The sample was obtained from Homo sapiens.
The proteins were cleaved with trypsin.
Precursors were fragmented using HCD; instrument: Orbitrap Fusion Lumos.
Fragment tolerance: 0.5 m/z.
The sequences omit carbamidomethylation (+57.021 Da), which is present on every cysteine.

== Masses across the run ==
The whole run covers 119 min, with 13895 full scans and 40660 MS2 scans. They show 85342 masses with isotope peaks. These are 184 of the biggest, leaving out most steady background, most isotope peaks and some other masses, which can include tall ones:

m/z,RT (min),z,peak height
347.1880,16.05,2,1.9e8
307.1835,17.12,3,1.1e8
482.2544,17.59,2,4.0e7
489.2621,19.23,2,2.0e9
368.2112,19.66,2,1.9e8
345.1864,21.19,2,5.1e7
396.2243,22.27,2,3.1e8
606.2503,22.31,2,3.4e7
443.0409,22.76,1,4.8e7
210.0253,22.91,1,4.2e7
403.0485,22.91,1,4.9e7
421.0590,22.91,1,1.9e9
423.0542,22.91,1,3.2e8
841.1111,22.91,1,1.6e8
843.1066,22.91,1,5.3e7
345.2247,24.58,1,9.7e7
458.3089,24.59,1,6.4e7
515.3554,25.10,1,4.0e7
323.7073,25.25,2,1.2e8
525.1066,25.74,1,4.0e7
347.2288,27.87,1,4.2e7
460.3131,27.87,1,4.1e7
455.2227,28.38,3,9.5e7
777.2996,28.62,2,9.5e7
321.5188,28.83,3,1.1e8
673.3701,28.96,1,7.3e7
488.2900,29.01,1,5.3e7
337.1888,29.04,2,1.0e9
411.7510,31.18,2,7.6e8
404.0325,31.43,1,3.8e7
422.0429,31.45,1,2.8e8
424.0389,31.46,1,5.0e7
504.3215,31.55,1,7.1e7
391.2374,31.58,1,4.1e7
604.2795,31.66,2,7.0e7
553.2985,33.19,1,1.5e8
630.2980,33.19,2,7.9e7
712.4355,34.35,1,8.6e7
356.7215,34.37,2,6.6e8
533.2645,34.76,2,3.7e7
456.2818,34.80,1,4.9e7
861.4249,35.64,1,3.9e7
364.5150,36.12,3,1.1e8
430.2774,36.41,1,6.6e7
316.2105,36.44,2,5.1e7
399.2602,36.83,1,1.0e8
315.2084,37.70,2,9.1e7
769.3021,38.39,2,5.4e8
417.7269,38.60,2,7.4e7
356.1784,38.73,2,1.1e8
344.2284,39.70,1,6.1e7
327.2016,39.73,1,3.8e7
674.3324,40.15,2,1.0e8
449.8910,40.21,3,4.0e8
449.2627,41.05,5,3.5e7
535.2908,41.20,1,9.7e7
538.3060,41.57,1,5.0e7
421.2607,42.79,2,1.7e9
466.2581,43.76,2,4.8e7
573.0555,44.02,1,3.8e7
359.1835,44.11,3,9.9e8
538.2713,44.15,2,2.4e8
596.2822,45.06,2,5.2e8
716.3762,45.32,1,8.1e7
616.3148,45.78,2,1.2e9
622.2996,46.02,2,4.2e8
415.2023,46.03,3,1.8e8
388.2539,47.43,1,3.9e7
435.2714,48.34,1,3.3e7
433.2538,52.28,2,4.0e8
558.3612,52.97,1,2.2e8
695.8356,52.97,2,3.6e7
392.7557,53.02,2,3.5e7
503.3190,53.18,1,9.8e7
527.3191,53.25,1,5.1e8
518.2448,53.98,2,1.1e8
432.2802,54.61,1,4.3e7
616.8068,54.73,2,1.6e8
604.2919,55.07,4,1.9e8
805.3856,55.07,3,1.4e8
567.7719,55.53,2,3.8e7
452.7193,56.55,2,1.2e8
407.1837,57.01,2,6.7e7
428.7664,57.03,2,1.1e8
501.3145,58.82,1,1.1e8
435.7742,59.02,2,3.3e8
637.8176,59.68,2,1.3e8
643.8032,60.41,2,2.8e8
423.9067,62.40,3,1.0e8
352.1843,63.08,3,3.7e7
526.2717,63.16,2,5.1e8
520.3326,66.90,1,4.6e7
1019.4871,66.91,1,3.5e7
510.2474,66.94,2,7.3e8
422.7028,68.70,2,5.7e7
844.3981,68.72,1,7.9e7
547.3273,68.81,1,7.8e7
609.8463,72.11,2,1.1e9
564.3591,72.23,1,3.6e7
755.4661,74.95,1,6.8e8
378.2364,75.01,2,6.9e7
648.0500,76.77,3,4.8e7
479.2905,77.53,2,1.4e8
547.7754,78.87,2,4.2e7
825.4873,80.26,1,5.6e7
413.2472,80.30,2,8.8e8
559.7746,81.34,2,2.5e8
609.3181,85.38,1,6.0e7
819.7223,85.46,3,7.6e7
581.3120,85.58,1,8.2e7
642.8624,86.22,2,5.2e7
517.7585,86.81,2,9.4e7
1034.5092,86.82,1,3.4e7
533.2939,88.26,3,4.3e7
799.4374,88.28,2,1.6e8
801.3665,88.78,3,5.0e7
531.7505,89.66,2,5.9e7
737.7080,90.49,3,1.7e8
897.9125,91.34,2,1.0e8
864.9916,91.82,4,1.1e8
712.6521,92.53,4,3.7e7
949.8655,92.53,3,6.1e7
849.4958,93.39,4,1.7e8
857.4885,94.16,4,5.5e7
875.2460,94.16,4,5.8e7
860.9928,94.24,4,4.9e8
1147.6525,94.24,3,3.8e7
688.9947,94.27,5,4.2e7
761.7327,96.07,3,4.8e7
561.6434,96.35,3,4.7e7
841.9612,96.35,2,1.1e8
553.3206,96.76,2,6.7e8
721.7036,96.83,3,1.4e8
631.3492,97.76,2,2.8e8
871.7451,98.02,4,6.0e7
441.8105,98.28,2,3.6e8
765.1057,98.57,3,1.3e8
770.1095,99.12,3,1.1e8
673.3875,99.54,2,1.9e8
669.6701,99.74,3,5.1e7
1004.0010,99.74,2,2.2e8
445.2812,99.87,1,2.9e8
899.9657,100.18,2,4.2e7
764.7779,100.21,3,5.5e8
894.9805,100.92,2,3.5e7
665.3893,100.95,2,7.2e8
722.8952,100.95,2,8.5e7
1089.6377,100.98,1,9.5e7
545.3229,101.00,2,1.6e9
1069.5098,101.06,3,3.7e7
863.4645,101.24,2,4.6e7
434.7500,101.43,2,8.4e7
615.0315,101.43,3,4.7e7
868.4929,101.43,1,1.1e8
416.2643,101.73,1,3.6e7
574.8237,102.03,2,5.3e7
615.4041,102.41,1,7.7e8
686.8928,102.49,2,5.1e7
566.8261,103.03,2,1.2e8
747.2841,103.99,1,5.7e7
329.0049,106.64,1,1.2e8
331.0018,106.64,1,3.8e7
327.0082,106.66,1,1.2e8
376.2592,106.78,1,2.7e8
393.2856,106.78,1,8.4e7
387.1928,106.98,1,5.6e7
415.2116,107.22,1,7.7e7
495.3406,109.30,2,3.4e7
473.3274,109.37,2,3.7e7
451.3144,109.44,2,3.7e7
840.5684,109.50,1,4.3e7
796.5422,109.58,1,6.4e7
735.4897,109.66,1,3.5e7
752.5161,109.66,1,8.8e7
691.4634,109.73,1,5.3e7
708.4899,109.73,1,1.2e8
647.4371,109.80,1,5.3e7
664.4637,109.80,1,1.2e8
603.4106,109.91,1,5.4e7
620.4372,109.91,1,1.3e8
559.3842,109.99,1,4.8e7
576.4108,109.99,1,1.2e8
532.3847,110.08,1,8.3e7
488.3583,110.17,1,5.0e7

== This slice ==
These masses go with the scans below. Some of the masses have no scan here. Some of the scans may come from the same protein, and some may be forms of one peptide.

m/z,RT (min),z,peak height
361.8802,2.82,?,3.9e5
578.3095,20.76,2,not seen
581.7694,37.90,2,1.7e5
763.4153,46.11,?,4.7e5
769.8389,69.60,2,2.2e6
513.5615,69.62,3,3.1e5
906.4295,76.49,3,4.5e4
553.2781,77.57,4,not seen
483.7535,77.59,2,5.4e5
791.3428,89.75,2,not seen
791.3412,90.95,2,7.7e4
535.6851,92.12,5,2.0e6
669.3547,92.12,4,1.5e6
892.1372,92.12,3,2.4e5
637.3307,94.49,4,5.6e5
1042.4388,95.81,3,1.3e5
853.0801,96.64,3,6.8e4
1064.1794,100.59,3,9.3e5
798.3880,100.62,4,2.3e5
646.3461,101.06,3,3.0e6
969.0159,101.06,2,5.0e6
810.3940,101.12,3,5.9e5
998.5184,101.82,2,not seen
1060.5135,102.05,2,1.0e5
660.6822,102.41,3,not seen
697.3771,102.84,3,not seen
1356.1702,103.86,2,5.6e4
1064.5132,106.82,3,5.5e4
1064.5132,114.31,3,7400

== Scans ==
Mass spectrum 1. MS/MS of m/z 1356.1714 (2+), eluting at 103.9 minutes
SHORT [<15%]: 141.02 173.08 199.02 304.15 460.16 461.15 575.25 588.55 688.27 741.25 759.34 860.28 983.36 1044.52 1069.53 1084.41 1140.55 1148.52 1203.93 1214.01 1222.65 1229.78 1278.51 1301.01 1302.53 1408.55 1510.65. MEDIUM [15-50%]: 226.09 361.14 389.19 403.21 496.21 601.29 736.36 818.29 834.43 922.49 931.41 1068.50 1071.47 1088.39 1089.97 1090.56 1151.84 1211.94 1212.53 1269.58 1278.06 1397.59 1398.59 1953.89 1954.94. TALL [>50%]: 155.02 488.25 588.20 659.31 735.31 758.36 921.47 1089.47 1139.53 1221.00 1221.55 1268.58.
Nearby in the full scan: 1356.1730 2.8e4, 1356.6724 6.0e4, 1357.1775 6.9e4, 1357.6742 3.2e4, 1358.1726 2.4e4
Proposed peptides:
#1 [Carbamyl]-NLPQYVSNELLEEAFSVFGQVER | likely
Assignments:
- 304.15: y(2)+
- 403.21: y(3)+
- 496.21: b(4)+
- 588.20: y(5)+
- 659.31: b(5)+
- 735.31: y(6)+
- 736.36: y(6)+ iso1
- 741.25: b(6)-NH3+
- 758.36: b(6)+
- 759.34: b(6)+ iso1
- 834.43: y(7)+
- 921.47: y(8)+
- 922.49: y(8)+ iso1
- 931.41: a(8)+
- 1068.50: y(9)+
- 1069.53: y(9)+ iso1
- 1071.47: b(9)-NH3+
- 1088.39: b(9)+
- 1139.53: y(10)+
- 1140.55: y(10)+ iso1
- 1221.55: y(21)++
- 1268.58: y(11)+
- 1269.58: y(11)+ iso1
- 1278.06: y(22)++
- 1397.59: y(12)+
- 1398.59: y(12)+ iso1
- 1510.65: y(13)+
- 1953.89: y(17)+
- 1954.94: y(17)+ iso1

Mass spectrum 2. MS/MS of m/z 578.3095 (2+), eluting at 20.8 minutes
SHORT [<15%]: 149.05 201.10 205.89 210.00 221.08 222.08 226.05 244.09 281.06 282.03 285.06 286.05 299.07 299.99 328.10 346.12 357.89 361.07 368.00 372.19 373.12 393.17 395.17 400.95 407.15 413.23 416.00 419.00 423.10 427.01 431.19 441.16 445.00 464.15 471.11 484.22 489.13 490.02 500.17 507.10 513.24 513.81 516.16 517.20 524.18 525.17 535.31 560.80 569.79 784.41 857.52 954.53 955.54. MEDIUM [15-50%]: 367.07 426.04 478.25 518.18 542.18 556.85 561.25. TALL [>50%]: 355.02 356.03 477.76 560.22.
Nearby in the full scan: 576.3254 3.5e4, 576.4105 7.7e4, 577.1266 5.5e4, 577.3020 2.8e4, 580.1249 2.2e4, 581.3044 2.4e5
Proposed peptides:
#1 [Carbamyl]-SAPGGGSKVPQK | probable
Assignments:
- 281.06: b(3)-H2O+
- 299.07: b(3)+
- 328.10: a(4)+
- 356.03: b(4)+
- 372.19: y(3)+
- 395.17: b(5)-H2O+
- 400.95: y(8)++
- 413.23: b(5)+
- 441.16: b(10)++
- 471.11: y(4)+
- 477.76: y(10)++
- 513.24: y(11)++
- 784.41: b(9)+
- 857.52: y(9)+
- 954.53: y(10)+
- 955.54: y(10)+ iso1

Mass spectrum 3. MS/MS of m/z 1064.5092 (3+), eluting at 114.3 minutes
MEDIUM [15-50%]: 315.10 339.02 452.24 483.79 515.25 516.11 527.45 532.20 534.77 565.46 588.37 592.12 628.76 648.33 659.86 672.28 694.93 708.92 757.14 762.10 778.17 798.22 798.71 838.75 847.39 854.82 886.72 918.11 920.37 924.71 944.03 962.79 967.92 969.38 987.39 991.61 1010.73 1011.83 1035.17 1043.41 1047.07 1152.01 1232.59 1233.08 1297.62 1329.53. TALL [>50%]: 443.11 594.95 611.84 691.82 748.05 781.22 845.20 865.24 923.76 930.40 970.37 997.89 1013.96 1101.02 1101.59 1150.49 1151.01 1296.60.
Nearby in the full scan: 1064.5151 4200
Proposed peptides:
#1 GYAFCEYVDINVTDQAIAGLN[Deamidated]GMQLGDKK | possible
#2 GYAFCEYVDINVTDQAIAGLNGMQ[Deamidated]LGDKK | unlikely
The doubt is over which residue is modified.
Assignments for the leading candidate:
- 708.92: y(14)++
- 923.76: b(16)++
- 930.40: y(18)++
- 987.39: y(19)++
- 991.61: y(9)+
- 1101.02: b(20)++
- 1151.01: y(22)++
- 1232.59: y(12)+

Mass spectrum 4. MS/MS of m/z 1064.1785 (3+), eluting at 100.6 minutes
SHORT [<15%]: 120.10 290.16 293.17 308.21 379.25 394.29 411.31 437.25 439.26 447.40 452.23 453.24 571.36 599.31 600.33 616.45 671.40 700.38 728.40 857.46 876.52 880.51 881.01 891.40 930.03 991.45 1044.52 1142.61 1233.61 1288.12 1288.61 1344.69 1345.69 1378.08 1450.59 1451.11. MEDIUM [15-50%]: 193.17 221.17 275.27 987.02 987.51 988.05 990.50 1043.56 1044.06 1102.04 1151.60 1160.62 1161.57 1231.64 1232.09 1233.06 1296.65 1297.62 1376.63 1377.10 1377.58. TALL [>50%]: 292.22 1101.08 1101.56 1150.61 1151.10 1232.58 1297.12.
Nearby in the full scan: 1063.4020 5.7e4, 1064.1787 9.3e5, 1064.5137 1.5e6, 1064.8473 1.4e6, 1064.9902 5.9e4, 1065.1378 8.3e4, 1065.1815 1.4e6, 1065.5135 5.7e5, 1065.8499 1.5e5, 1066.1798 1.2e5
Proposed peptides:
#1 GYAFCEYVDINVTDQAIAGLNGMQLGDKK | confident
Assignments:
- 120.10: imm. F
- 193.17: a(2)+
- 221.17: b(2)+
- 275.27: y(2)+
- 292.22: b(3)+
- 411.31: a(4)+
- 439.26: b(4)+
- 447.40: y(4)+
- 571.36: a(5)+
- 599.31: b(5)+
- 616.45: y(12)++
- 671.40: y(6)-NH3+
- 700.38: a(6)+
- 728.40: b(6)+
- 876.52: y(8)+
- 880.51: y(17)++
- 891.40: b(7)+
- 930.03: y(18)++
- 987.02: y(19)++
- 990.50: b(8)+ or y(9)+
- 1043.56: y(20)++
- 1101.08: y(21)++ or b(20)++
- 1142.61: y(11)-H2O+
- 1151.10: y(22)++
- 1160.62: y(11)+
- 1161.57: y(11)+ iso1
- 1231.64: y(12)+
- 1232.58: y(23)++
- 1297.12: y(24)++
- 1344.69: y(13)+
- 1345.69: y(13)+ iso1
- 1377.10: y(25)++
- 1450.59: y(26)++

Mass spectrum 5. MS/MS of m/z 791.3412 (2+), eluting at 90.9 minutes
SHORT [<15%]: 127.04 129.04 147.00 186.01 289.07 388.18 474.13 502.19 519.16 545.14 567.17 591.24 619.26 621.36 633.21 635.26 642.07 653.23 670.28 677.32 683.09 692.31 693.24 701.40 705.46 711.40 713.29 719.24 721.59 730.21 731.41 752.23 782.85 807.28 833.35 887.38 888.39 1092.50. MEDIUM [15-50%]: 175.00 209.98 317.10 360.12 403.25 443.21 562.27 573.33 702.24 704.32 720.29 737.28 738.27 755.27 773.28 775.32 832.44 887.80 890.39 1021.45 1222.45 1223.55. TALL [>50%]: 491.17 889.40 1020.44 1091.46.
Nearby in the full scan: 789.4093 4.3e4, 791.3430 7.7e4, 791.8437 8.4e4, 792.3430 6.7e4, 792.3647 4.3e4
Proposed peptides:
#1 [Carbamyl]-MGQMAMGGAMGINNR | probable
Assignments:
- 147.00: a(1)+
- 175.00: b(1)+ or y(1)+
- 289.07: y(2)+
- 360.12: b(3)+
- 388.18: y(7)++
- 403.25: y(3)+
- 474.13: b(4)-NH3+
- 491.17: b(4)+
- 545.14: b(5)-NH3+
- 562.27: b(5)+
- 573.33: y(5)+
- 693.24: b(6)+
- 704.32: y(6)+
- 705.46: y(6)+ iso1
- 775.32: y(7)+
- 807.28: b(8)+
- 832.44: y(8)+
- 833.35: y(8)+ iso1
- 889.40: y(9)+
- 890.39: y(9)+ iso1
- 1020.44: y(10)+
- 1021.45: y(10)+ iso1
- 1091.46: y(11)+
- 1092.50: y(11)+ iso1
- 1222.45: y(12)+
- 1223.55: y(12)+ iso1

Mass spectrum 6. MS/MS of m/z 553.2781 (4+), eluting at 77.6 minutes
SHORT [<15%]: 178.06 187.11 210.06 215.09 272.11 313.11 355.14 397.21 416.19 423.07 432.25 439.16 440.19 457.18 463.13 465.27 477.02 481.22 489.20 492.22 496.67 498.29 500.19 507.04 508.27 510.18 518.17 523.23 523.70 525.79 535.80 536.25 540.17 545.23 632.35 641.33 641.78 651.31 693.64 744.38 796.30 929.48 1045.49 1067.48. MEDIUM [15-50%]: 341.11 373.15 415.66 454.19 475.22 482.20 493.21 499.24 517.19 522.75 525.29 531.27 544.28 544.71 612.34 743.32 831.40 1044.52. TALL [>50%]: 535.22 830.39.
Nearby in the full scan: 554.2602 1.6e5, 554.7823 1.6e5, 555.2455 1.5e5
Proposed peptides: no peptide assigned

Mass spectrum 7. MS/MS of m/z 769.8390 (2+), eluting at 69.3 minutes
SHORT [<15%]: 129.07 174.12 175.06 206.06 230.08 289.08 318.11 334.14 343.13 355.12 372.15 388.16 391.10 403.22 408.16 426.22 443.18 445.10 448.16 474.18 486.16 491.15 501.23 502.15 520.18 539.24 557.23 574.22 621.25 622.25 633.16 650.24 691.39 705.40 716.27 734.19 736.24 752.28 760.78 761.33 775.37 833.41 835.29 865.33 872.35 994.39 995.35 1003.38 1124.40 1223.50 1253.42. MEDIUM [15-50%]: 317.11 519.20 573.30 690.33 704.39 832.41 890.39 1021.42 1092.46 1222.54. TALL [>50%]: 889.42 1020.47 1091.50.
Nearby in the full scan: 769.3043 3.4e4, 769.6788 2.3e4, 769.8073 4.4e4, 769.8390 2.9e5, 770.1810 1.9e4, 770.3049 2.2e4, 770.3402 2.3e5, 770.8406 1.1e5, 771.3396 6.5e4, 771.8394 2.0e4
Against scan 5, the neutral mass is about 43.00 Da lighter. Shared peaks include that scan's y(6)+, y(7)+, y(7)++, y(8)+, y(9)+, y(10)+, y(11)+ and y(12)+. Moved by the same mass: that scan's b(3)+ to 317.11, b(4)+ to 448.16, b(5)+ to 519.20, b(6)+ to 650.24.
Proposed peptides:
#1 MGQMAMGGAMGINNR | confident
Assignments:
- 317.11: b(3)+
- 388.16: y(7)++
- 403.22: y(3)+
- 448.16: b(4)+
- 491.15: a(5)+
- 501.23: b(5)-H2O+
- 502.15: b(5)-NH3+
- 519.20: b(5)+
- 520.18: b(5)+ iso1
- 573.30: y(5)+
- 633.16: b(6)-NH3+
- 650.24: b(6)+
- 690.33: b(7)-NH3+
- 691.39: b(7)-NH3+ iso1
- 704.39: y(6)+
- 705.40: y(6)+ iso1
- 736.24: a(8)+
- 775.37: y(7)+
- 832.41: y(8)+
- 833.41: y(8)+ iso1
- 835.29: b(9)+
- 872.35: y(9)-NH3+
- 889.42: y(9)+
- 890.39: y(9)+ iso1
- 995.35: a(11)+
- 1003.38: y(10)-NH3+
- 1020.47: y(10)+
- 1021.42: y(10)+ iso1
- 1091.50: y(11)+
- 1092.46: y(11)+ iso1
- 1222.54: y(12)+
- 1223.50: y(12)+ iso1

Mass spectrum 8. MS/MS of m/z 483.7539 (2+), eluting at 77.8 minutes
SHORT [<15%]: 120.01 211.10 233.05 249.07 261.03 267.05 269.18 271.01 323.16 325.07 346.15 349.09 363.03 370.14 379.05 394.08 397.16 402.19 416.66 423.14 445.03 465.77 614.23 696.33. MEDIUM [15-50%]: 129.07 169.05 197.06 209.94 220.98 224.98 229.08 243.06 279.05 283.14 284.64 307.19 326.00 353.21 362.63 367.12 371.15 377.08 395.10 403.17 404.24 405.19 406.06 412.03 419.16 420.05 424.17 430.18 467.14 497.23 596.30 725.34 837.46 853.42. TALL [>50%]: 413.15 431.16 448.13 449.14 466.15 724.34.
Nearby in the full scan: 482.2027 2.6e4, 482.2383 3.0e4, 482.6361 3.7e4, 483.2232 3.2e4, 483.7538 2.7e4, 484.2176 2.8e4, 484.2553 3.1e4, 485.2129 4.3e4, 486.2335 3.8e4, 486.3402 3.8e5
Proposed peptides:
#1 [Gln->pyro-Glu]-QLQATASHK | probable
Assignments:
- 129.07: y(1)-H2O+
- 197.06: a(2)+
- 224.98: b(2)+
- 325.07: a(3)+
- 353.21: b(3)+
- 371.15: y(3)+
- 424.17: b(4)+
- 596.30: b(6)+
- 614.23: y(6)+

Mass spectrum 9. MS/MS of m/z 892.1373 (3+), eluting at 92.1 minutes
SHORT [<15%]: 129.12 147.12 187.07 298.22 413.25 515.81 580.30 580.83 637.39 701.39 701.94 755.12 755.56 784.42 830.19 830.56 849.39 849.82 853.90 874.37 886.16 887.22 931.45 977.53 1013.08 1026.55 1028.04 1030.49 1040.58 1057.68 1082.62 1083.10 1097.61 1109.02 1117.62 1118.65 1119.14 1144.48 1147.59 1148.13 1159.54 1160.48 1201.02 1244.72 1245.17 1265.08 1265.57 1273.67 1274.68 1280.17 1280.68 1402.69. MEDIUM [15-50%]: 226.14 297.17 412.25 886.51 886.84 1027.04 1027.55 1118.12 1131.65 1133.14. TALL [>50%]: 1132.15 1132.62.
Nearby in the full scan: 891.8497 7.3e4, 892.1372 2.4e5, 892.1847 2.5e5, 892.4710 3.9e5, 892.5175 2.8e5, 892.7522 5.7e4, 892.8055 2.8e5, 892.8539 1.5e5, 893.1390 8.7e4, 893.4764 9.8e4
Proposed peptides:
#1 EGRPSGEAFVELESEEEVKLALKK | confident
Assignments:
- 129.12: y(1)-H2O+
- 147.12: y(1)+
- 187.07: b(2)+
- 412.25: a(4)+
- 515.81: b(10)++
- 580.30: b(11)++
- 701.39: b(13)++
- 784.42: b(8)+
- 830.19: y(22)+++
- 849.39: y(23)+++
- 874.37: b(16)++
- 886.51: prec-H2O+++
- 931.45: b(9)+
- 1030.49: b(10)+
- 1040.58: y(9)-NH3+
- 1057.68: y(9)+
- 1118.12: y(20)++
- 1159.54: b(11)+
- 1160.48: b(11)+ iso1
- 1201.02: b(22)++
- 1245.17: y(22)++
- 1265.08: b(23)++
- 1273.67: y(11)+
- 1274.68: y(11)+ iso1
- 1402.69: y(12)+

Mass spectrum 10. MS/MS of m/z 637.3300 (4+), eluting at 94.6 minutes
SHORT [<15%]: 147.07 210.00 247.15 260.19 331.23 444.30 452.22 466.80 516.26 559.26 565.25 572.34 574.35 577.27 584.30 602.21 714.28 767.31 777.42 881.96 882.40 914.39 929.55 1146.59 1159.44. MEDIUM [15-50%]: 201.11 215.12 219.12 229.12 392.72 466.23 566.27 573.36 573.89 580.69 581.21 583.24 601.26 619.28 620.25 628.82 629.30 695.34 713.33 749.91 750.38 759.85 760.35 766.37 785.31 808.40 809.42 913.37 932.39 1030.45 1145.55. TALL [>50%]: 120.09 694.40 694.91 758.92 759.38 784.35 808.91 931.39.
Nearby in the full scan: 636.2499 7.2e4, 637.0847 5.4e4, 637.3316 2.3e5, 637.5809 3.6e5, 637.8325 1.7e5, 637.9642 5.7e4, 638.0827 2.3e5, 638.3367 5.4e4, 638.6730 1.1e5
Compared with scan 9, the neutral mass is about 128.10 Da lighter. Shared peaks include scan 9's b(8)+, b(9)+, b(10)+, b(11)+, b(11)++ and y(1)+. Shifted by that mass: that scan's y(9)+ to 929.55 (y(8)+ here), y(11)+ to 1145.55 (y(10)+ here).
Proposed peptides:
#1 EGRPSGEAFVELESEEEVKLALK | confident
Assignments:
- 120.09: imm. F
- 147.07: y(1)+
- 260.19: y(2)+
- 331.23: y(3)+
- 392.72: b(8)++
- 444.30: y(4)+
- 466.23: b(9)++
- 566.27: b(6)-H2O+
- 572.34: y(5)+
- 573.36: y(10)++
- 580.69: b(11)++
- 694.40: y(12)++
- 713.33: b(7)+
- 714.28: b(7)+ iso1
- 758.92: y(13)++
- 766.37: b(8)-H2O+
- 767.31: b(8)-H2O+ iso1
- 784.35: b(8)+
- 785.31: b(8)+ iso1
- 808.91: y(14)++
- 882.40: y(15)++
- 913.37: b(9)-H2O+
- 914.39: b(9)-H2O+ iso1
- 929.55: y(8)+
- 931.39: b(9)+
- 932.39: b(9)+ iso1
- 1030.45: b(10)+
- 1145.55: y(10)+
- 1146.59: y(10)+ iso1
- 1159.44: b(11)+

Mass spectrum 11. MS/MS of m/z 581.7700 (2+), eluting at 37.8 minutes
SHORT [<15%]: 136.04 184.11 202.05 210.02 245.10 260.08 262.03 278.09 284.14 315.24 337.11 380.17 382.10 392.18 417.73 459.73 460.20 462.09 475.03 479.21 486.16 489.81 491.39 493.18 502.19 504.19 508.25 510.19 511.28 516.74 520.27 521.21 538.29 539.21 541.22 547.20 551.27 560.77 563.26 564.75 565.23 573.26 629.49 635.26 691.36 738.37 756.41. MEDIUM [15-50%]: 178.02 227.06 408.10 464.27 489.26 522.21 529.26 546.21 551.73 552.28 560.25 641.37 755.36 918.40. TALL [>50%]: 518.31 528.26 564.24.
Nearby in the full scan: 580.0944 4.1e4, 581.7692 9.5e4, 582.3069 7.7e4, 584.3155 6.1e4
Proposed peptides:
#1 [Carbamyl]-SNYNLPM[Oxidation]HK | probable
Assignments:
- 136.04: imm. Y
- 227.06: b(2)-H2O+
- 245.10: b(2)+
- 284.14: y(2)+
- 380.17: a(3)+
- 408.10: b(3)+
- 459.73: y(7)++
- 504.19: b(4)-H2O+
- 510.19: y(4)-H2O+
- 516.74: y(8)++
- 522.21: b(4)+
- 528.26: y(4)+
- 529.26: y(4)+ iso1
- 635.26: b(5)+
- 641.37: y(5)+
- 738.37: y(6)-NH3+
- 755.36: y(6)+
- 756.41: y(6)+ iso1
- 918.40: y(7)+

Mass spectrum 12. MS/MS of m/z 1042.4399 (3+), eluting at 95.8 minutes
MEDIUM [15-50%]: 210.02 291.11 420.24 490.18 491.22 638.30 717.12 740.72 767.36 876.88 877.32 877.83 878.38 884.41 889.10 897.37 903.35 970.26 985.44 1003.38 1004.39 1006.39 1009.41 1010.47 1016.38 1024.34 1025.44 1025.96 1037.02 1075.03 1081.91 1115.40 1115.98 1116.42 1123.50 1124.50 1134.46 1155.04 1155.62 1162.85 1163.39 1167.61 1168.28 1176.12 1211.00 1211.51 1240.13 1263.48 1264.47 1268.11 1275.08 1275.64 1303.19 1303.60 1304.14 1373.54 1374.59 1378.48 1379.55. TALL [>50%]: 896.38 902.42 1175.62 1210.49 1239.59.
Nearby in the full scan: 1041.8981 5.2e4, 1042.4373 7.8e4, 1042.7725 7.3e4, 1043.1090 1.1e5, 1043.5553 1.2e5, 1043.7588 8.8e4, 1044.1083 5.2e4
Proposed peptides:
#1 [Gln->pyro-Glu]-QHPPADSSVTMEDMNEYSNIEEFAEGSK | confident
Assignments:
- 291.11: y(3)+
- 420.24: y(4)+
- 491.22: y(5)+
- 638.30: y(6)+
- 767.36: y(7)+
- 876.88: b(16)++
- 884.41: b(9)-H2O+
- 896.38: y(8)+
- 897.37: y(8)+ iso1
- 902.42: b(9)+
- 903.35: b(9)+ iso1
- 985.44: b(10)-H2O+
- 1003.38: b(10)+
- 1004.39: b(10)+ iso1
- 1009.41: y(9)+
- 1115.40: b(20)++
- 1116.42: b(11)-H2O+
- 1123.50: y(10)+
- 1124.50: y(10)+ iso1
- 1134.46: b(11)+
- 1210.49: y(11)+
- 1240.13: y(22)-H2O++
- 1263.48: b(12)+
- 1264.47: b(12)+ iso1
- 1373.54: y(12)+
- 1374.59: y(12)+ iso1
- 1378.48: b(13)+
- 1379.55: b(13)+ iso1

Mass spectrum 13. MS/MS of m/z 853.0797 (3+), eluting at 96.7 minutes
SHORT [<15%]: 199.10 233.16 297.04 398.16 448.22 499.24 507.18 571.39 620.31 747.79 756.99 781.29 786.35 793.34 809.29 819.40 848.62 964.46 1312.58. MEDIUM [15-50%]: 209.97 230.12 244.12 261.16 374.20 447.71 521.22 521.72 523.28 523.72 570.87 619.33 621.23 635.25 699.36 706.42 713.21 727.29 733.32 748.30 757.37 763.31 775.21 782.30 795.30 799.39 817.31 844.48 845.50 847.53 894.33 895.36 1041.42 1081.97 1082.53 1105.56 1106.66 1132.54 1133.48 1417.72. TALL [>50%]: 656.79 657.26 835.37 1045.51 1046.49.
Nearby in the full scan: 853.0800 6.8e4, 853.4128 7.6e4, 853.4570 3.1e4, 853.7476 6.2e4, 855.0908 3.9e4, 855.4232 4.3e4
Proposed peptides: no confident match

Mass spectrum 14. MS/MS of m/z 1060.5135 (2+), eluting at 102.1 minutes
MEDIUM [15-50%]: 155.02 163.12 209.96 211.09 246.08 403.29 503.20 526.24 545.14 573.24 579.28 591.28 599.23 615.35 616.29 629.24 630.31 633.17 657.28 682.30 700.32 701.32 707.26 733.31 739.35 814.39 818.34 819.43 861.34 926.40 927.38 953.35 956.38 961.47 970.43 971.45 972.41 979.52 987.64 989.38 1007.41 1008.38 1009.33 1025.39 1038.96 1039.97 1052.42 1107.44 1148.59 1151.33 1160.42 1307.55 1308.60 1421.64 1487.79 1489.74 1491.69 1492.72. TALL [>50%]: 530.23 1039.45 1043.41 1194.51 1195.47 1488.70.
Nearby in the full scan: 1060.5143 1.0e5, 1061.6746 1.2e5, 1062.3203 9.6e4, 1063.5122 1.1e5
Proposed peptides:
#1 [Carbamyl]-FSDHVALLSVFQAWDDAR | likely
Assignments:
- 163.12: a(1)+
- 246.08: y(2)+
- 530.23: b(4)+
- 629.24: b(5)+
- 630.31: b(5)+ iso1
- 682.30: b(6)-H2O+
- 700.32: b(6)+
- 733.31: y(6)+
- 861.34: y(7)+
- 926.40: b(8)+
- 927.38: b(8)+ iso1
- 956.38: y(17)-H2O++
- 1008.38: y(8)+
- 1009.33: y(8)+ iso1
- 1052.42: prec-NH3++
- 1107.44: y(9)+
- 1194.51: y(10)+
- 1195.47: y(10)+ iso1
- 1307.55: y(11)+
- 1308.60: y(11)+ iso1
- 1491.69: y(13)+
- 1492.72: y(13)+ iso1

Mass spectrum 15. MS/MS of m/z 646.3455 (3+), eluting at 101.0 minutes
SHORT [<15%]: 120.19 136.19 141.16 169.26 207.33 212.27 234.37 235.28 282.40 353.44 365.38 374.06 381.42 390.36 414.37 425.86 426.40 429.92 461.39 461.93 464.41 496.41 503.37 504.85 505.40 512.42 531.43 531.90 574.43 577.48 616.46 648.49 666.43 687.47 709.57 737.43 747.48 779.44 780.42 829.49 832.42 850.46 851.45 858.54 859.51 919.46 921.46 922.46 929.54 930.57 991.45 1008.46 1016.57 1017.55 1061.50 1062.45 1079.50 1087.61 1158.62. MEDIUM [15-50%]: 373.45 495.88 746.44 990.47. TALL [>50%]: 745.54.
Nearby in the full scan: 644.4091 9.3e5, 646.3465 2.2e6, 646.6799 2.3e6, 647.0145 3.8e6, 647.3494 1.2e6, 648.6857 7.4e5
Proposed peptides:
#1 YAICSALAASALPALVMSK | confident
Assignments:
- 234.37: y(2)+
- 235.28: b(2)+
- 365.38: y(3)+
- 373.45: y(7)++
- 425.86: b(8)++
- 461.39: b(9)++
- 464.41: y(4)+
- 495.88: b(10)-H2O++
- 504.85: b(10)++
- 577.48: y(5)+
- 648.49: y(6)+
- 666.43: b(6)+
- 737.43: b(15)++
- 745.54: y(7)+
- 746.44: y(7)+ iso1
- 779.44: b(7)+
- 780.42: b(7)+ iso1
- 850.46: b(8)+
- 851.45: b(8)+ iso1
- 858.54: y(8)+
- 859.51: y(8)+ iso1
- 921.46: b(9)+
- 922.46: b(9)+ iso1
- 929.54: y(9)+
- 930.57: y(9)+ iso1
- 990.47: b(10)-H2O+
- 991.45: b(10)-H2O+ iso1
- 1008.46: b(10)+
- 1016.57: y(10)+
- 1017.55: y(10)+ iso1
- 1079.50: b(11)+
- 1087.61: y(11)+
- 1158.62: y(12)+

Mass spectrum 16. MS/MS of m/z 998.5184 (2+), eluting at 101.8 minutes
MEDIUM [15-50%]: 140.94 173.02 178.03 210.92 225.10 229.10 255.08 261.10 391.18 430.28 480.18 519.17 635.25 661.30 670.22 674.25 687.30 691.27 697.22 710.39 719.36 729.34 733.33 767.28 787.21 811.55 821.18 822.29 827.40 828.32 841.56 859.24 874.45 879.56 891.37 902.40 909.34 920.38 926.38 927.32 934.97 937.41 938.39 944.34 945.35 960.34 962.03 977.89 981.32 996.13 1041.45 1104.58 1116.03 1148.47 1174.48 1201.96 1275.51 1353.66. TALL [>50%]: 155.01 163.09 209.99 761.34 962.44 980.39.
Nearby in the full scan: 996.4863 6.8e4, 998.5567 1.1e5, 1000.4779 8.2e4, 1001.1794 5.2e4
Proposed peptides:
#1 [Carbamyl]-YAICSALAASALPALVM[Oxidation]SK | unlikely
Assignments:
- 391.18: b(3)+
- 480.18: y(4)+
- 691.27: b(6)-H2O+
- 761.34: y(7)+
- 822.29: b(7)+
- 874.45: y(8)+
- 1104.58: b(11)-H2O+
- 1174.48: y(12)+

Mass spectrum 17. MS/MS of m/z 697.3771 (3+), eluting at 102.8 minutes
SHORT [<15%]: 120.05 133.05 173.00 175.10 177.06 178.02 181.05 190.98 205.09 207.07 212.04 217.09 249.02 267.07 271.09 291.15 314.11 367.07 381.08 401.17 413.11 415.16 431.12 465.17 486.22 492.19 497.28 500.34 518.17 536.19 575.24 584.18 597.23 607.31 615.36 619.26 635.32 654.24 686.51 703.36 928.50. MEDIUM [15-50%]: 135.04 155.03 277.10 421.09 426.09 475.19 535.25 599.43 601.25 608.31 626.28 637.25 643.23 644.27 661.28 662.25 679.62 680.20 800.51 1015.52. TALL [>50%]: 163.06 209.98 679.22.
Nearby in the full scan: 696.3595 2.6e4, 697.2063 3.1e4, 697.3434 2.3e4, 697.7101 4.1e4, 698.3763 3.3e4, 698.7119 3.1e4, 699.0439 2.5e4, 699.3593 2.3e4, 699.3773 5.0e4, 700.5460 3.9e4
Proposed peptides:
#1 [Carbamyl]-FESEILEAISQNSVVIIR | likely
Assignments:
- 120.05: imm. F
- 163.06: a(1)+
- 175.10: y(1)+
- 190.98: b(1)+
- 401.17: y(3)+
- 500.34: y(4)+
- 518.17: b(4)-H2O+
- 599.43: y(5)+
- 686.51: y(6)+
- 800.51: y(7)+
- 928.50: y(8)+
- 1015.52: y(9)+

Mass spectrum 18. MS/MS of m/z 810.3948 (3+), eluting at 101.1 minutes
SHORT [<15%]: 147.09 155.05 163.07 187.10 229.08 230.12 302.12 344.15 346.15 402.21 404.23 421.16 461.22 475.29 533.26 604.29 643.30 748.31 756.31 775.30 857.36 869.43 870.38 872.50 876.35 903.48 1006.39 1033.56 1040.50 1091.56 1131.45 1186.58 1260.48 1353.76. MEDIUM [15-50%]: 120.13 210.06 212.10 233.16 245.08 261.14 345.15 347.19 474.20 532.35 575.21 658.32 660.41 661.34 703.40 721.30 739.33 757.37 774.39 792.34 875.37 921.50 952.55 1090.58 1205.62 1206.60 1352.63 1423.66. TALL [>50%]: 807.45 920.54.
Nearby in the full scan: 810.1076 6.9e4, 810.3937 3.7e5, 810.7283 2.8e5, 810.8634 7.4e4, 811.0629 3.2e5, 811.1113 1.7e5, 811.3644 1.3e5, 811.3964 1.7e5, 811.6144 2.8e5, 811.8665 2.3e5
Proposed peptides:
#1 [Carbamyl]-SVDETTQAMAFDGIIFQGQSLK | probable
Assignments:
- 120.13: imm. F
- 147.09: y(1)+
- 212.10: b(2)-H2O+
- 230.12: b(2)+
- 345.15: b(3)+
- 347.19: y(3)+
- 404.23: y(7)++
- 474.20: b(4)+
- 475.29: y(4)+
- 532.35: y(5)+
- 533.26: y(5)+ iso1
- 575.21: b(5)+
- 643.30: y(6)-NH3+
- 658.32: b(6)-H2O+
- 660.41: y(6)+
- 661.34: y(6)+ iso1
- 703.40: y(13)-H2O++
- 807.45: y(7)+
- 857.36: b(8)-H2O+
- 875.37: b(8)+
- 876.35: b(8)+ iso1
- 903.48: y(8)-NH3+
- 920.54: y(8)+
- 921.50: y(8)+ iso1
- 1006.39: b(9)+
- 1033.56: y(9)+
- 1090.58: y(10)+
- 1091.56: y(10)+ iso1
- 1205.62: y(11)+
- 1206.60: y(11)+ iso1
- 1352.63: y(12)+
- 1353.76: y(12)+ iso1
- 1423.66: y(13)+

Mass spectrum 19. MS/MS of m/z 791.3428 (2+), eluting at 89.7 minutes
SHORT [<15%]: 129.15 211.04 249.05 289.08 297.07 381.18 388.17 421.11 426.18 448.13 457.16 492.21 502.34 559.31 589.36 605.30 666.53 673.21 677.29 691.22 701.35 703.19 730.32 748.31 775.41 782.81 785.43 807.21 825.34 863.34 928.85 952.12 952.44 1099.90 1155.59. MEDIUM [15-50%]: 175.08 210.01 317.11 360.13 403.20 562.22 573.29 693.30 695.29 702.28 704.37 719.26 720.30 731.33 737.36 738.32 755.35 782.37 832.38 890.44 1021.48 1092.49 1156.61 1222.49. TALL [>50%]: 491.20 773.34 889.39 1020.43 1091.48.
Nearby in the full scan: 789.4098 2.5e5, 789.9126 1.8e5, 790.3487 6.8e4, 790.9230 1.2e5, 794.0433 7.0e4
The same precursor as scan 5. Shared peaks include scan 5's y(6)+, y(7)+, y(7)++, y(8)+, y(9)+, y(10)+, y(11)+ and y(12)+.
Proposed peptides:
#1 [Carbamyl]-MGQMAMGGAMGINNR | probable
Assignments:
- 175.08: b(1)+ or y(1)+
- 289.08: y(2)+
- 360.13: b(3)+
- 388.17: y(7)++
- 403.20: y(3)+
- 491.20: b(4)+
- 492.21: b(4)+ iso1
- 562.22: b(5)+
- 573.29: y(5)+
- 693.30: b(6)+
- 704.37: y(6)+
- 775.41: y(7)+
- 782.37: prec-H2O++
- 807.21: b(8)+
- 832.38: y(8)+
- 889.39: y(9)+
- 890.44: y(9)+ iso1
- 1020.43: y(10)+
- 1021.48: y(10)+ iso1
- 1091.48: y(11)+
- 1092.49: y(11)+ iso1
- 1222.49: y(12)+

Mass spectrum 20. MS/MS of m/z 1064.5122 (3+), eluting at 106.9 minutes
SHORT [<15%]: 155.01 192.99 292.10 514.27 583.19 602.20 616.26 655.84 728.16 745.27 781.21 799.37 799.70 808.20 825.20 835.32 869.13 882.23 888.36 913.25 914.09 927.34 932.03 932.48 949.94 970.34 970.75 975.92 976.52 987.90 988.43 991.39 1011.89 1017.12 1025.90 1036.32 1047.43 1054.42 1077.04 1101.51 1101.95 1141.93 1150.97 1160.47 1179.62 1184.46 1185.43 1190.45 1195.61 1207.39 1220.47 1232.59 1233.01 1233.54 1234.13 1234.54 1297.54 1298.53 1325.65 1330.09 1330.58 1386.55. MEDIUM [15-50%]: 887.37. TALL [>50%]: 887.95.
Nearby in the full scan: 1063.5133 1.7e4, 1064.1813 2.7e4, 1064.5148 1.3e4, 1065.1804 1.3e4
Proposed peptides: not identified

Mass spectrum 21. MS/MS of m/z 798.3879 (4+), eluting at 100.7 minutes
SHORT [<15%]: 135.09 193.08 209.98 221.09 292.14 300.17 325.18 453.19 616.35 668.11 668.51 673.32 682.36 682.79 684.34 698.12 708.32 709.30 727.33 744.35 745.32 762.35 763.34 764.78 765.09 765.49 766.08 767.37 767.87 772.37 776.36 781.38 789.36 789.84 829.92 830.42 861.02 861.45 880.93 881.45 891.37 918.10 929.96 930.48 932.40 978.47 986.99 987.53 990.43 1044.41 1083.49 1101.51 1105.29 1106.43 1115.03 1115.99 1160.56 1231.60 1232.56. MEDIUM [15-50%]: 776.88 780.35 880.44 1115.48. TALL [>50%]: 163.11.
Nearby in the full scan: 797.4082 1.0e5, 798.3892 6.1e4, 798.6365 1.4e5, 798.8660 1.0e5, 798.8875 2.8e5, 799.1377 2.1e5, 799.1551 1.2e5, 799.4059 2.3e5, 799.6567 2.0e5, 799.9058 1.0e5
Same neutral mass as scan 4, in a different charge state and at about the same time. The peaks in common include scan 4's b(2)+, b(3)+, b(7)+, y(11)+, y(12)+, y(17)++, y(18)++ and y(19)++.
Proposed peptides:
#1 GYAFCEYVDINVTDQAIAGLNGMQLGDKK | confident
Assignments:
- 193.08: a(2)+
- 221.09: b(2)+
- 292.14: b(3)+
- 708.32: y(14)++
- 772.37: y(15)++
- 829.92: y(16)++
- 880.44: y(17)++
- 891.37: b(7)+
- 929.96: y(18)++
- 986.99: y(19)++
- 1044.41: b(19)++
- 1105.29: b(9)+
- 1106.43: b(9)+ iso1
- 1160.56: y(11)+
- 1231.60: y(12)+
- 1232.56: y(12)+ iso1

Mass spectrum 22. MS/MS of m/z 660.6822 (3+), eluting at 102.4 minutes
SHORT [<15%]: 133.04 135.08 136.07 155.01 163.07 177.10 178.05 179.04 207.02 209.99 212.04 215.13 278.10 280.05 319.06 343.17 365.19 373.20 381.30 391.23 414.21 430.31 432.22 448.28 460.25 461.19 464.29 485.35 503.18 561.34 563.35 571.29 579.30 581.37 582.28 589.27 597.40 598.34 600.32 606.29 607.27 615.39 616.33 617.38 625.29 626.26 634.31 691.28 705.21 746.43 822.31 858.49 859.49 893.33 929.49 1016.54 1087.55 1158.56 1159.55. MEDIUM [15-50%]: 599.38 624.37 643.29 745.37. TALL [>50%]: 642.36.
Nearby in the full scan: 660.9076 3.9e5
Against scan 15, the neutral mass is about 43.01 Da heavier. The peaks in common include scan 15's y(3)+, y(4)+, y(7)+, y(8)+, y(9)+, y(10)+, y(11)+ and y(12)+. Shifted by that mass: scan 15's b(2)+ to 278.10, b(7)+ to 822.31, b(8)+ to 893.33.
Proposed peptides:
#1 [Carbamyl]-YAICSALAASALPALVMSK | probable
Assignments:
- 179.04: a(1)+
- 207.02: b(1)+
- 278.10: b(2)+
- 365.19: y(3)+
- 391.23: b(3)+
- 464.29: y(4)+
- 691.28: b(6)-H2O+
- 745.37: y(7)+
- 746.43: y(7)+ iso1
- 822.31: b(7)+
- 858.49: y(8)+
- 859.49: y(8)+ iso1
- 893.33: b(8)+
- 929.49: y(9)+
- 1016.54: y(10)+
- 1087.55: y(11)+
- 1158.56: y(12)+
- 1159.55: y(12)+ iso1

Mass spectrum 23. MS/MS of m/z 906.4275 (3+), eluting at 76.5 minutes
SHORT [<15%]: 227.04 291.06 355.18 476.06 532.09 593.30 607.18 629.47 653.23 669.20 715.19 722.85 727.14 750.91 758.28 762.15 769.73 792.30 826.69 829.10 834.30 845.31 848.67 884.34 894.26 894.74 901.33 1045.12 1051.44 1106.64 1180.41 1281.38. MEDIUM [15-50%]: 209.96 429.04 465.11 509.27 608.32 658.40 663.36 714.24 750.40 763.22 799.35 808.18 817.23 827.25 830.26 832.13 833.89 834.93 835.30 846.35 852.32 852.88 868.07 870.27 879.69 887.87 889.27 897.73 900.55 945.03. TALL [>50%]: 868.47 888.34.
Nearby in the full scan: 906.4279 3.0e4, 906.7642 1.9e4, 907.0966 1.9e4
Proposed peptides:
#1 NN[Deamidated]RQPYAVSELAGHQTSAESWGTGR | unlikely
#2 N[Deamidated]NRQPYAVSELAGHQTSAESWGTGR | unlikely
#3 NNRQPYAVSELAGHQ[Deamidated]TSAESWGTGR | unlikely
#4 NNRQ[Deamidated]PYAVSELAGHQTSAESWGTGR | unlikely
The doubt is over which residue is modified.
Assignments for the leading candidate:
- 593.30: b(5)-H2O+
- 663.36: y(6)+
- 722.85: y(14)++
- 769.73: b(14)++
- 792.30: y(7)+
- 830.26: y(23)+++
- 833.89: b(15)++
- 845.31: b(7)+
- 846.35: y(8)-NH3+
- 848.67: b(24)+++
- 868.47: y(24)+++
- 884.34: b(16)++
- 887.87: y(17)++
- 900.55: prec-H2O+++
- 1051.44: y(10)+

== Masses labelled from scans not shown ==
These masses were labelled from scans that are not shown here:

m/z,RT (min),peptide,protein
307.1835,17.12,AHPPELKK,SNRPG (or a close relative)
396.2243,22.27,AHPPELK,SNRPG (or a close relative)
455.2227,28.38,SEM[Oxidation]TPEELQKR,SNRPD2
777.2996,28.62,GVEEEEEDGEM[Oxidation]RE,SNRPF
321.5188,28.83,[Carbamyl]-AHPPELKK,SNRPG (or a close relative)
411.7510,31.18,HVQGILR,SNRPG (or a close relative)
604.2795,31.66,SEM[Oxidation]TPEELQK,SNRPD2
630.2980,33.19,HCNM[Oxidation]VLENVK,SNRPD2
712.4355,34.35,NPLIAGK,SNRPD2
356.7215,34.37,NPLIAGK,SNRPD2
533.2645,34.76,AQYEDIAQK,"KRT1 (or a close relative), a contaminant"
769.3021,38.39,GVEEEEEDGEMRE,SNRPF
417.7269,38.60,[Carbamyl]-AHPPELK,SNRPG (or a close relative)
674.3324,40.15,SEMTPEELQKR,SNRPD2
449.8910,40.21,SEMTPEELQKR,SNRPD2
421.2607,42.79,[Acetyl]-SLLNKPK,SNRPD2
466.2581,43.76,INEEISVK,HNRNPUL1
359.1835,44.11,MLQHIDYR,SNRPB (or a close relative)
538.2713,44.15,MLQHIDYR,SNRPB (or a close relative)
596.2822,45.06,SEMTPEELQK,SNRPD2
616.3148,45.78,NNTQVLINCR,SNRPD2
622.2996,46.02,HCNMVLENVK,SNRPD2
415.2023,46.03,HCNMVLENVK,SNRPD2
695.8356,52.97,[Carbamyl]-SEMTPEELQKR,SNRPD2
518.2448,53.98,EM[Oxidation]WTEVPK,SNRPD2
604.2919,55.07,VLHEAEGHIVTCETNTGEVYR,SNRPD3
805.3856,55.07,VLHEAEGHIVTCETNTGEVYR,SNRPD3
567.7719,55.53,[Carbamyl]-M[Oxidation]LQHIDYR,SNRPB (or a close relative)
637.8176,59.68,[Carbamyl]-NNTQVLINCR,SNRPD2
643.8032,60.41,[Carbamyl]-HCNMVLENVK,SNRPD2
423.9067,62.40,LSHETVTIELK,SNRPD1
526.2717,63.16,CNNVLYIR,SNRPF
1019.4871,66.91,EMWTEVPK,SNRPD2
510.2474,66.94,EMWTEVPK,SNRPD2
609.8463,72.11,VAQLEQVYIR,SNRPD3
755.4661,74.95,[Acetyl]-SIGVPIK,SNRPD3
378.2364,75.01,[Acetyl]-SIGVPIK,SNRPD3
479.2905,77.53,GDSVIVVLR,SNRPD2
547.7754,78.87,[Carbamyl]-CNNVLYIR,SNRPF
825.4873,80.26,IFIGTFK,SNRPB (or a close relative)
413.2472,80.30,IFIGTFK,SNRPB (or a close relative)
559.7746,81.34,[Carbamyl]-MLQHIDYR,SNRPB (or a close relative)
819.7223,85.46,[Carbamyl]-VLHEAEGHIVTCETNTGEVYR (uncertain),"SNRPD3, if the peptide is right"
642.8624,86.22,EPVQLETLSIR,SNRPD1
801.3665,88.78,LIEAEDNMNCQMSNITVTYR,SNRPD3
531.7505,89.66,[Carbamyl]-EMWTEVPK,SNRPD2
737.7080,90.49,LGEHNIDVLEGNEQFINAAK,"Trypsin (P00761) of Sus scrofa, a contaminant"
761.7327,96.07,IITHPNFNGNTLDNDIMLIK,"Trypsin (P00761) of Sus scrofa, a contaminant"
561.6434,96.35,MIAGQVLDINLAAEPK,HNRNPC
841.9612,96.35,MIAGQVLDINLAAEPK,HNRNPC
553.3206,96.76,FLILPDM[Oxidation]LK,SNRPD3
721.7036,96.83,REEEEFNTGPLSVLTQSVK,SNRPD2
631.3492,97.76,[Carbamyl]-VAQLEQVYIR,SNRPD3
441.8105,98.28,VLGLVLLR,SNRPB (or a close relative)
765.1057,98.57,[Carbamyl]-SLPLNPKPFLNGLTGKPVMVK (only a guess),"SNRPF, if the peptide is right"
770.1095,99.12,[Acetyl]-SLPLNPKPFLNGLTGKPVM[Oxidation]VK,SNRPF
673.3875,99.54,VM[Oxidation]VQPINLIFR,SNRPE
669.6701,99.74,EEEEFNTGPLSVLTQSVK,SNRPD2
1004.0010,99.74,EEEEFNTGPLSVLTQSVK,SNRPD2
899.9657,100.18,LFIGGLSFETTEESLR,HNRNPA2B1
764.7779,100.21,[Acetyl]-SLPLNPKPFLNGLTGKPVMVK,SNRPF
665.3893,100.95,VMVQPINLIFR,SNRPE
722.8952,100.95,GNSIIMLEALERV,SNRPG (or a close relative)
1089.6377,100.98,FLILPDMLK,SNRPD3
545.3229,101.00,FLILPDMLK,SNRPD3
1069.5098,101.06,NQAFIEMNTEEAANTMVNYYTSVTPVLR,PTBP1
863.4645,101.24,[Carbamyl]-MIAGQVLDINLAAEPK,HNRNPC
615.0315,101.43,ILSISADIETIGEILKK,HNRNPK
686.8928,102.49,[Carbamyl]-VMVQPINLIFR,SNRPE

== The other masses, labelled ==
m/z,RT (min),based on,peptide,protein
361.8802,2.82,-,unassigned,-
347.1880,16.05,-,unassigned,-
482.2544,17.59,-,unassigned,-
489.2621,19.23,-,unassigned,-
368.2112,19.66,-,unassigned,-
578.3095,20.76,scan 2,[Carbamyl]-SAPGGGSKVPQK,NPM1
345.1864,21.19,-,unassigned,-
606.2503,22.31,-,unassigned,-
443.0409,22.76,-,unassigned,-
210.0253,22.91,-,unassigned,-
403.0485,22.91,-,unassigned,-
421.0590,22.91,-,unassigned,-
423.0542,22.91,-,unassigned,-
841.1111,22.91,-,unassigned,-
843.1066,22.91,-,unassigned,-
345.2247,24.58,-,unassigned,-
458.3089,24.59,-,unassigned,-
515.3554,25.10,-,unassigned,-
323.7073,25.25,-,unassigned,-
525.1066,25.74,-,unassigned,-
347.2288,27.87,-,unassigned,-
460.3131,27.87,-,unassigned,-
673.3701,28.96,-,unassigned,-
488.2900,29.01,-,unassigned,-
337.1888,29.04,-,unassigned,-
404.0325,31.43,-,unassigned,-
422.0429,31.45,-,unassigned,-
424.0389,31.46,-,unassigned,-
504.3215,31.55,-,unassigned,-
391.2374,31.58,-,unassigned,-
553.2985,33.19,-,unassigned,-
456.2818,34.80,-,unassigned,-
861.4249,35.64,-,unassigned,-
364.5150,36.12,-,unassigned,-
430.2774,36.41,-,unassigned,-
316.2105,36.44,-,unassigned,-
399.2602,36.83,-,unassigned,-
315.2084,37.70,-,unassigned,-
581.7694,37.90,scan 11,[Carbamyl]-SNYNLPM[Oxidation]HK,RPL4
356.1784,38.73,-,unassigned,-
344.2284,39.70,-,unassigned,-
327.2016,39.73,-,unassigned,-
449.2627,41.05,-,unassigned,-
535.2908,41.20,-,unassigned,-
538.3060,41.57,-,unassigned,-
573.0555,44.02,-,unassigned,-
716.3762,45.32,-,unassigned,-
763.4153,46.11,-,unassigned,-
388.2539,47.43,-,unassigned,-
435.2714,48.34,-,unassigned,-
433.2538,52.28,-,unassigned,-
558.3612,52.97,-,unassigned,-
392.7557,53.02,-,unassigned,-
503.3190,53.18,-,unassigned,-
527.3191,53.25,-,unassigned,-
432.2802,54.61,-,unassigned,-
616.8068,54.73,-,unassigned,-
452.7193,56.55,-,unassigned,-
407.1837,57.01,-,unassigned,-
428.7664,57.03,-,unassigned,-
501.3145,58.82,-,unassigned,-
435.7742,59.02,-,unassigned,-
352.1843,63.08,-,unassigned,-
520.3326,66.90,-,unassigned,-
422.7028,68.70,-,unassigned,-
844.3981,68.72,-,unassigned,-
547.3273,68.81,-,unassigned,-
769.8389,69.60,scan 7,MGQMAMGGAMGINNR,NONO
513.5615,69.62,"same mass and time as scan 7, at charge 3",MGQMAMGGAMGINNR,NONO
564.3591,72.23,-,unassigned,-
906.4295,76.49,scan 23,NN[Deamidated]RQPYAVSELAGHQTSAESWGTGR (only a guess),"RPL4, if the peptide is right"
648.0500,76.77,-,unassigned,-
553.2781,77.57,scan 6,unassigned,-
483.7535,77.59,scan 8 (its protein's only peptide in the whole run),[Gln->pyro-Glu]-QLQATASHK,PIF1 (rests on one peptide)
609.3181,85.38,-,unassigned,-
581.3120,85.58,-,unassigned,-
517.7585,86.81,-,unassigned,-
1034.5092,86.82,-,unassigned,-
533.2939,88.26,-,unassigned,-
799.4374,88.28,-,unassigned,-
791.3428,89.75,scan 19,[Carbamyl]-MGQMAMGGAMGINNR,NONO
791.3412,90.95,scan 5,[Carbamyl]-MGQMAMGGAMGINNR,NONO
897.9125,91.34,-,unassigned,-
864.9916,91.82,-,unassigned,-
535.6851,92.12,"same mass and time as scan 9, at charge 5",EGRPSGEAFVELESEEEVKLALKK,HNRNPH2
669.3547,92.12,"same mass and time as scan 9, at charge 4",EGRPSGEAFVELESEEEVKLALKK,HNRNPH2
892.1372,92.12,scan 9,EGRPSGEAFVELESEEEVKLALKK,HNRNPH2
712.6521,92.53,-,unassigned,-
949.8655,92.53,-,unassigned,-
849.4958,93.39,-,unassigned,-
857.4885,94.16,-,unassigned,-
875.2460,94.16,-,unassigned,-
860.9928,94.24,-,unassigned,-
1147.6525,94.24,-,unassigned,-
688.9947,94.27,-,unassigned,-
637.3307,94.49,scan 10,EGRPSGEAFVELESEEEVKLALK,HNRNPH2
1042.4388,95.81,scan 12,[Gln->pyro-Glu]-QHPPADSSVTMEDMNEYSNIEEFAEGSK,HNRNPDL
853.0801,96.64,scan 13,unassigned,-
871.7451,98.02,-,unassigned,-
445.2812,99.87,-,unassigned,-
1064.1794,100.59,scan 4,GYAFCEYVDINVTDQAIAGLNGMQLGDKK,U2AF2
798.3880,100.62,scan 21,GYAFCEYVDINVTDQAIAGLNGMQLGDKK,U2AF2
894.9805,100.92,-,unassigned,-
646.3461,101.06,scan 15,YAICSALAASALPALVMSK,RPL4
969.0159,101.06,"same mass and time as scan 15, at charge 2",YAICSALAASALPALVMSK,RPL4
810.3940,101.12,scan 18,[Carbamyl]-SVDETTQAMAFDGIIFQGQSLK,U2AF2
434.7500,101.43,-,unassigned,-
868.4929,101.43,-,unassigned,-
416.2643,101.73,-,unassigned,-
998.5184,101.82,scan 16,[Carbamyl]-YAICSALAASALPALVM[Oxidation]SK (only a guess),"RPL4, if the peptide is right"
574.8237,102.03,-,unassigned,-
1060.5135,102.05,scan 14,[Carbamyl]-FSDHVALLSVFQAWDDAR (uncertain),"DHX9, if the peptide is right"
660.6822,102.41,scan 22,[Carbamyl]-YAICSALAASALPALVMSK,RPL4
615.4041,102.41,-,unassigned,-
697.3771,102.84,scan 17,[Carbamyl]-FESEILEAISQNSVVIIR (uncertain),"DHX9, if the peptide is right"
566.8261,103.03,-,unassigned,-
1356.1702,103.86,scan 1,[Carbamyl]-NLPQYVSNELLEEAFSVFGQVER (uncertain),"NONO, if the peptide is right"
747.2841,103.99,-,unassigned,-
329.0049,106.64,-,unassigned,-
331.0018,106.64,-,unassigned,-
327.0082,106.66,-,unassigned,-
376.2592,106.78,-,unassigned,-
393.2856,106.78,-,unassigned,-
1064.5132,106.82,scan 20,unassigned,-
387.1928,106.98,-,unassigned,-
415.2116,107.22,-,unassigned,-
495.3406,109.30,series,"probably an ethoxylated polymer, in a series 44.026 Da apart in neutral mass",-
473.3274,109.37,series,"probably an ethoxylated polymer, in a series 44.026 Da apart in neutral mass",-
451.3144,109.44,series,"probably an ethoxylated polymer, in a series 44.026 Da apart in neutral mass",-
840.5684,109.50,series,"probably an ethoxylated polymer, in a series 44.026 Da apart in neutral mass",-
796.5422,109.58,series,"probably an ethoxylated polymer, in a series 44.026 Da apart in neutral mass",-
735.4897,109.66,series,"probably an ethoxylated polymer, in a series 44.026 Da apart in neutral mass",-
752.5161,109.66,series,"probably an ethoxylated polymer, in a series 44.026 Da apart in neutral mass",-
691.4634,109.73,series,"probably an ethoxylated polymer, in a series 44.026 Da apart in neutral mass",-
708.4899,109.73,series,"probably an ethoxylated polymer, in a series 44.026 Da apart in neutral mass",-
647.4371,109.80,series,"probably an ethoxylated polymer, in a series 44.026 Da apart in neutral mass",-
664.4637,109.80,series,"probably an ethoxylated polymer, in a series 44.026 Da apart in neutral mass",-
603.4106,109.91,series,"probably an ethoxylated polymer, in a series 44.026 Da apart in neutral mass",-
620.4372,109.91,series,"probably an ethoxylated polymer, in a series 44.026 Da apart in neutral mass",-
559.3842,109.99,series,"probably an ethoxylated polymer, in a series 44.026 Da apart in neutral mass",-
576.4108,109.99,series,"probably an ethoxylated polymer, in a series 44.026 Da apart in neutral mass",-
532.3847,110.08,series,"probably an ethoxylated polymer, in a series 44.026 Da apart in neutral mass",-
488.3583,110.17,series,"probably an ethoxylated polymer, in a series 44.026 Da apart in neutral mass",-
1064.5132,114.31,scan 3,GYAFCEYVDINVTDQAIAGLN[Deamidated]GMQLGDKK (uncertain),"U2AF2, if the peptide is right"

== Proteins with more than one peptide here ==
- Scans 4, 18 and 21: 2 peptides of Splicing factor U2AF 65 kDa subunit (U2AF2, P26368). These scans cover residues 204-225 and 301-329 of its 475 residues. Scan 3 may belong here too.
- Scans 9 and 10: 2 peptides of Heterogeneous nuclear ribonucleoprotein H2 (HNRNPH2, P55795). These scans cover residues 50-73 of its 449 residues.
- Scans 11, 15 and 22: 2 peptides of Large ribosomal subunit protein uL4 (RPL4, P36578). These scans cover residues 122-140 and 275-283 of its 427 residues. Scans 16 and 23 may belong here too.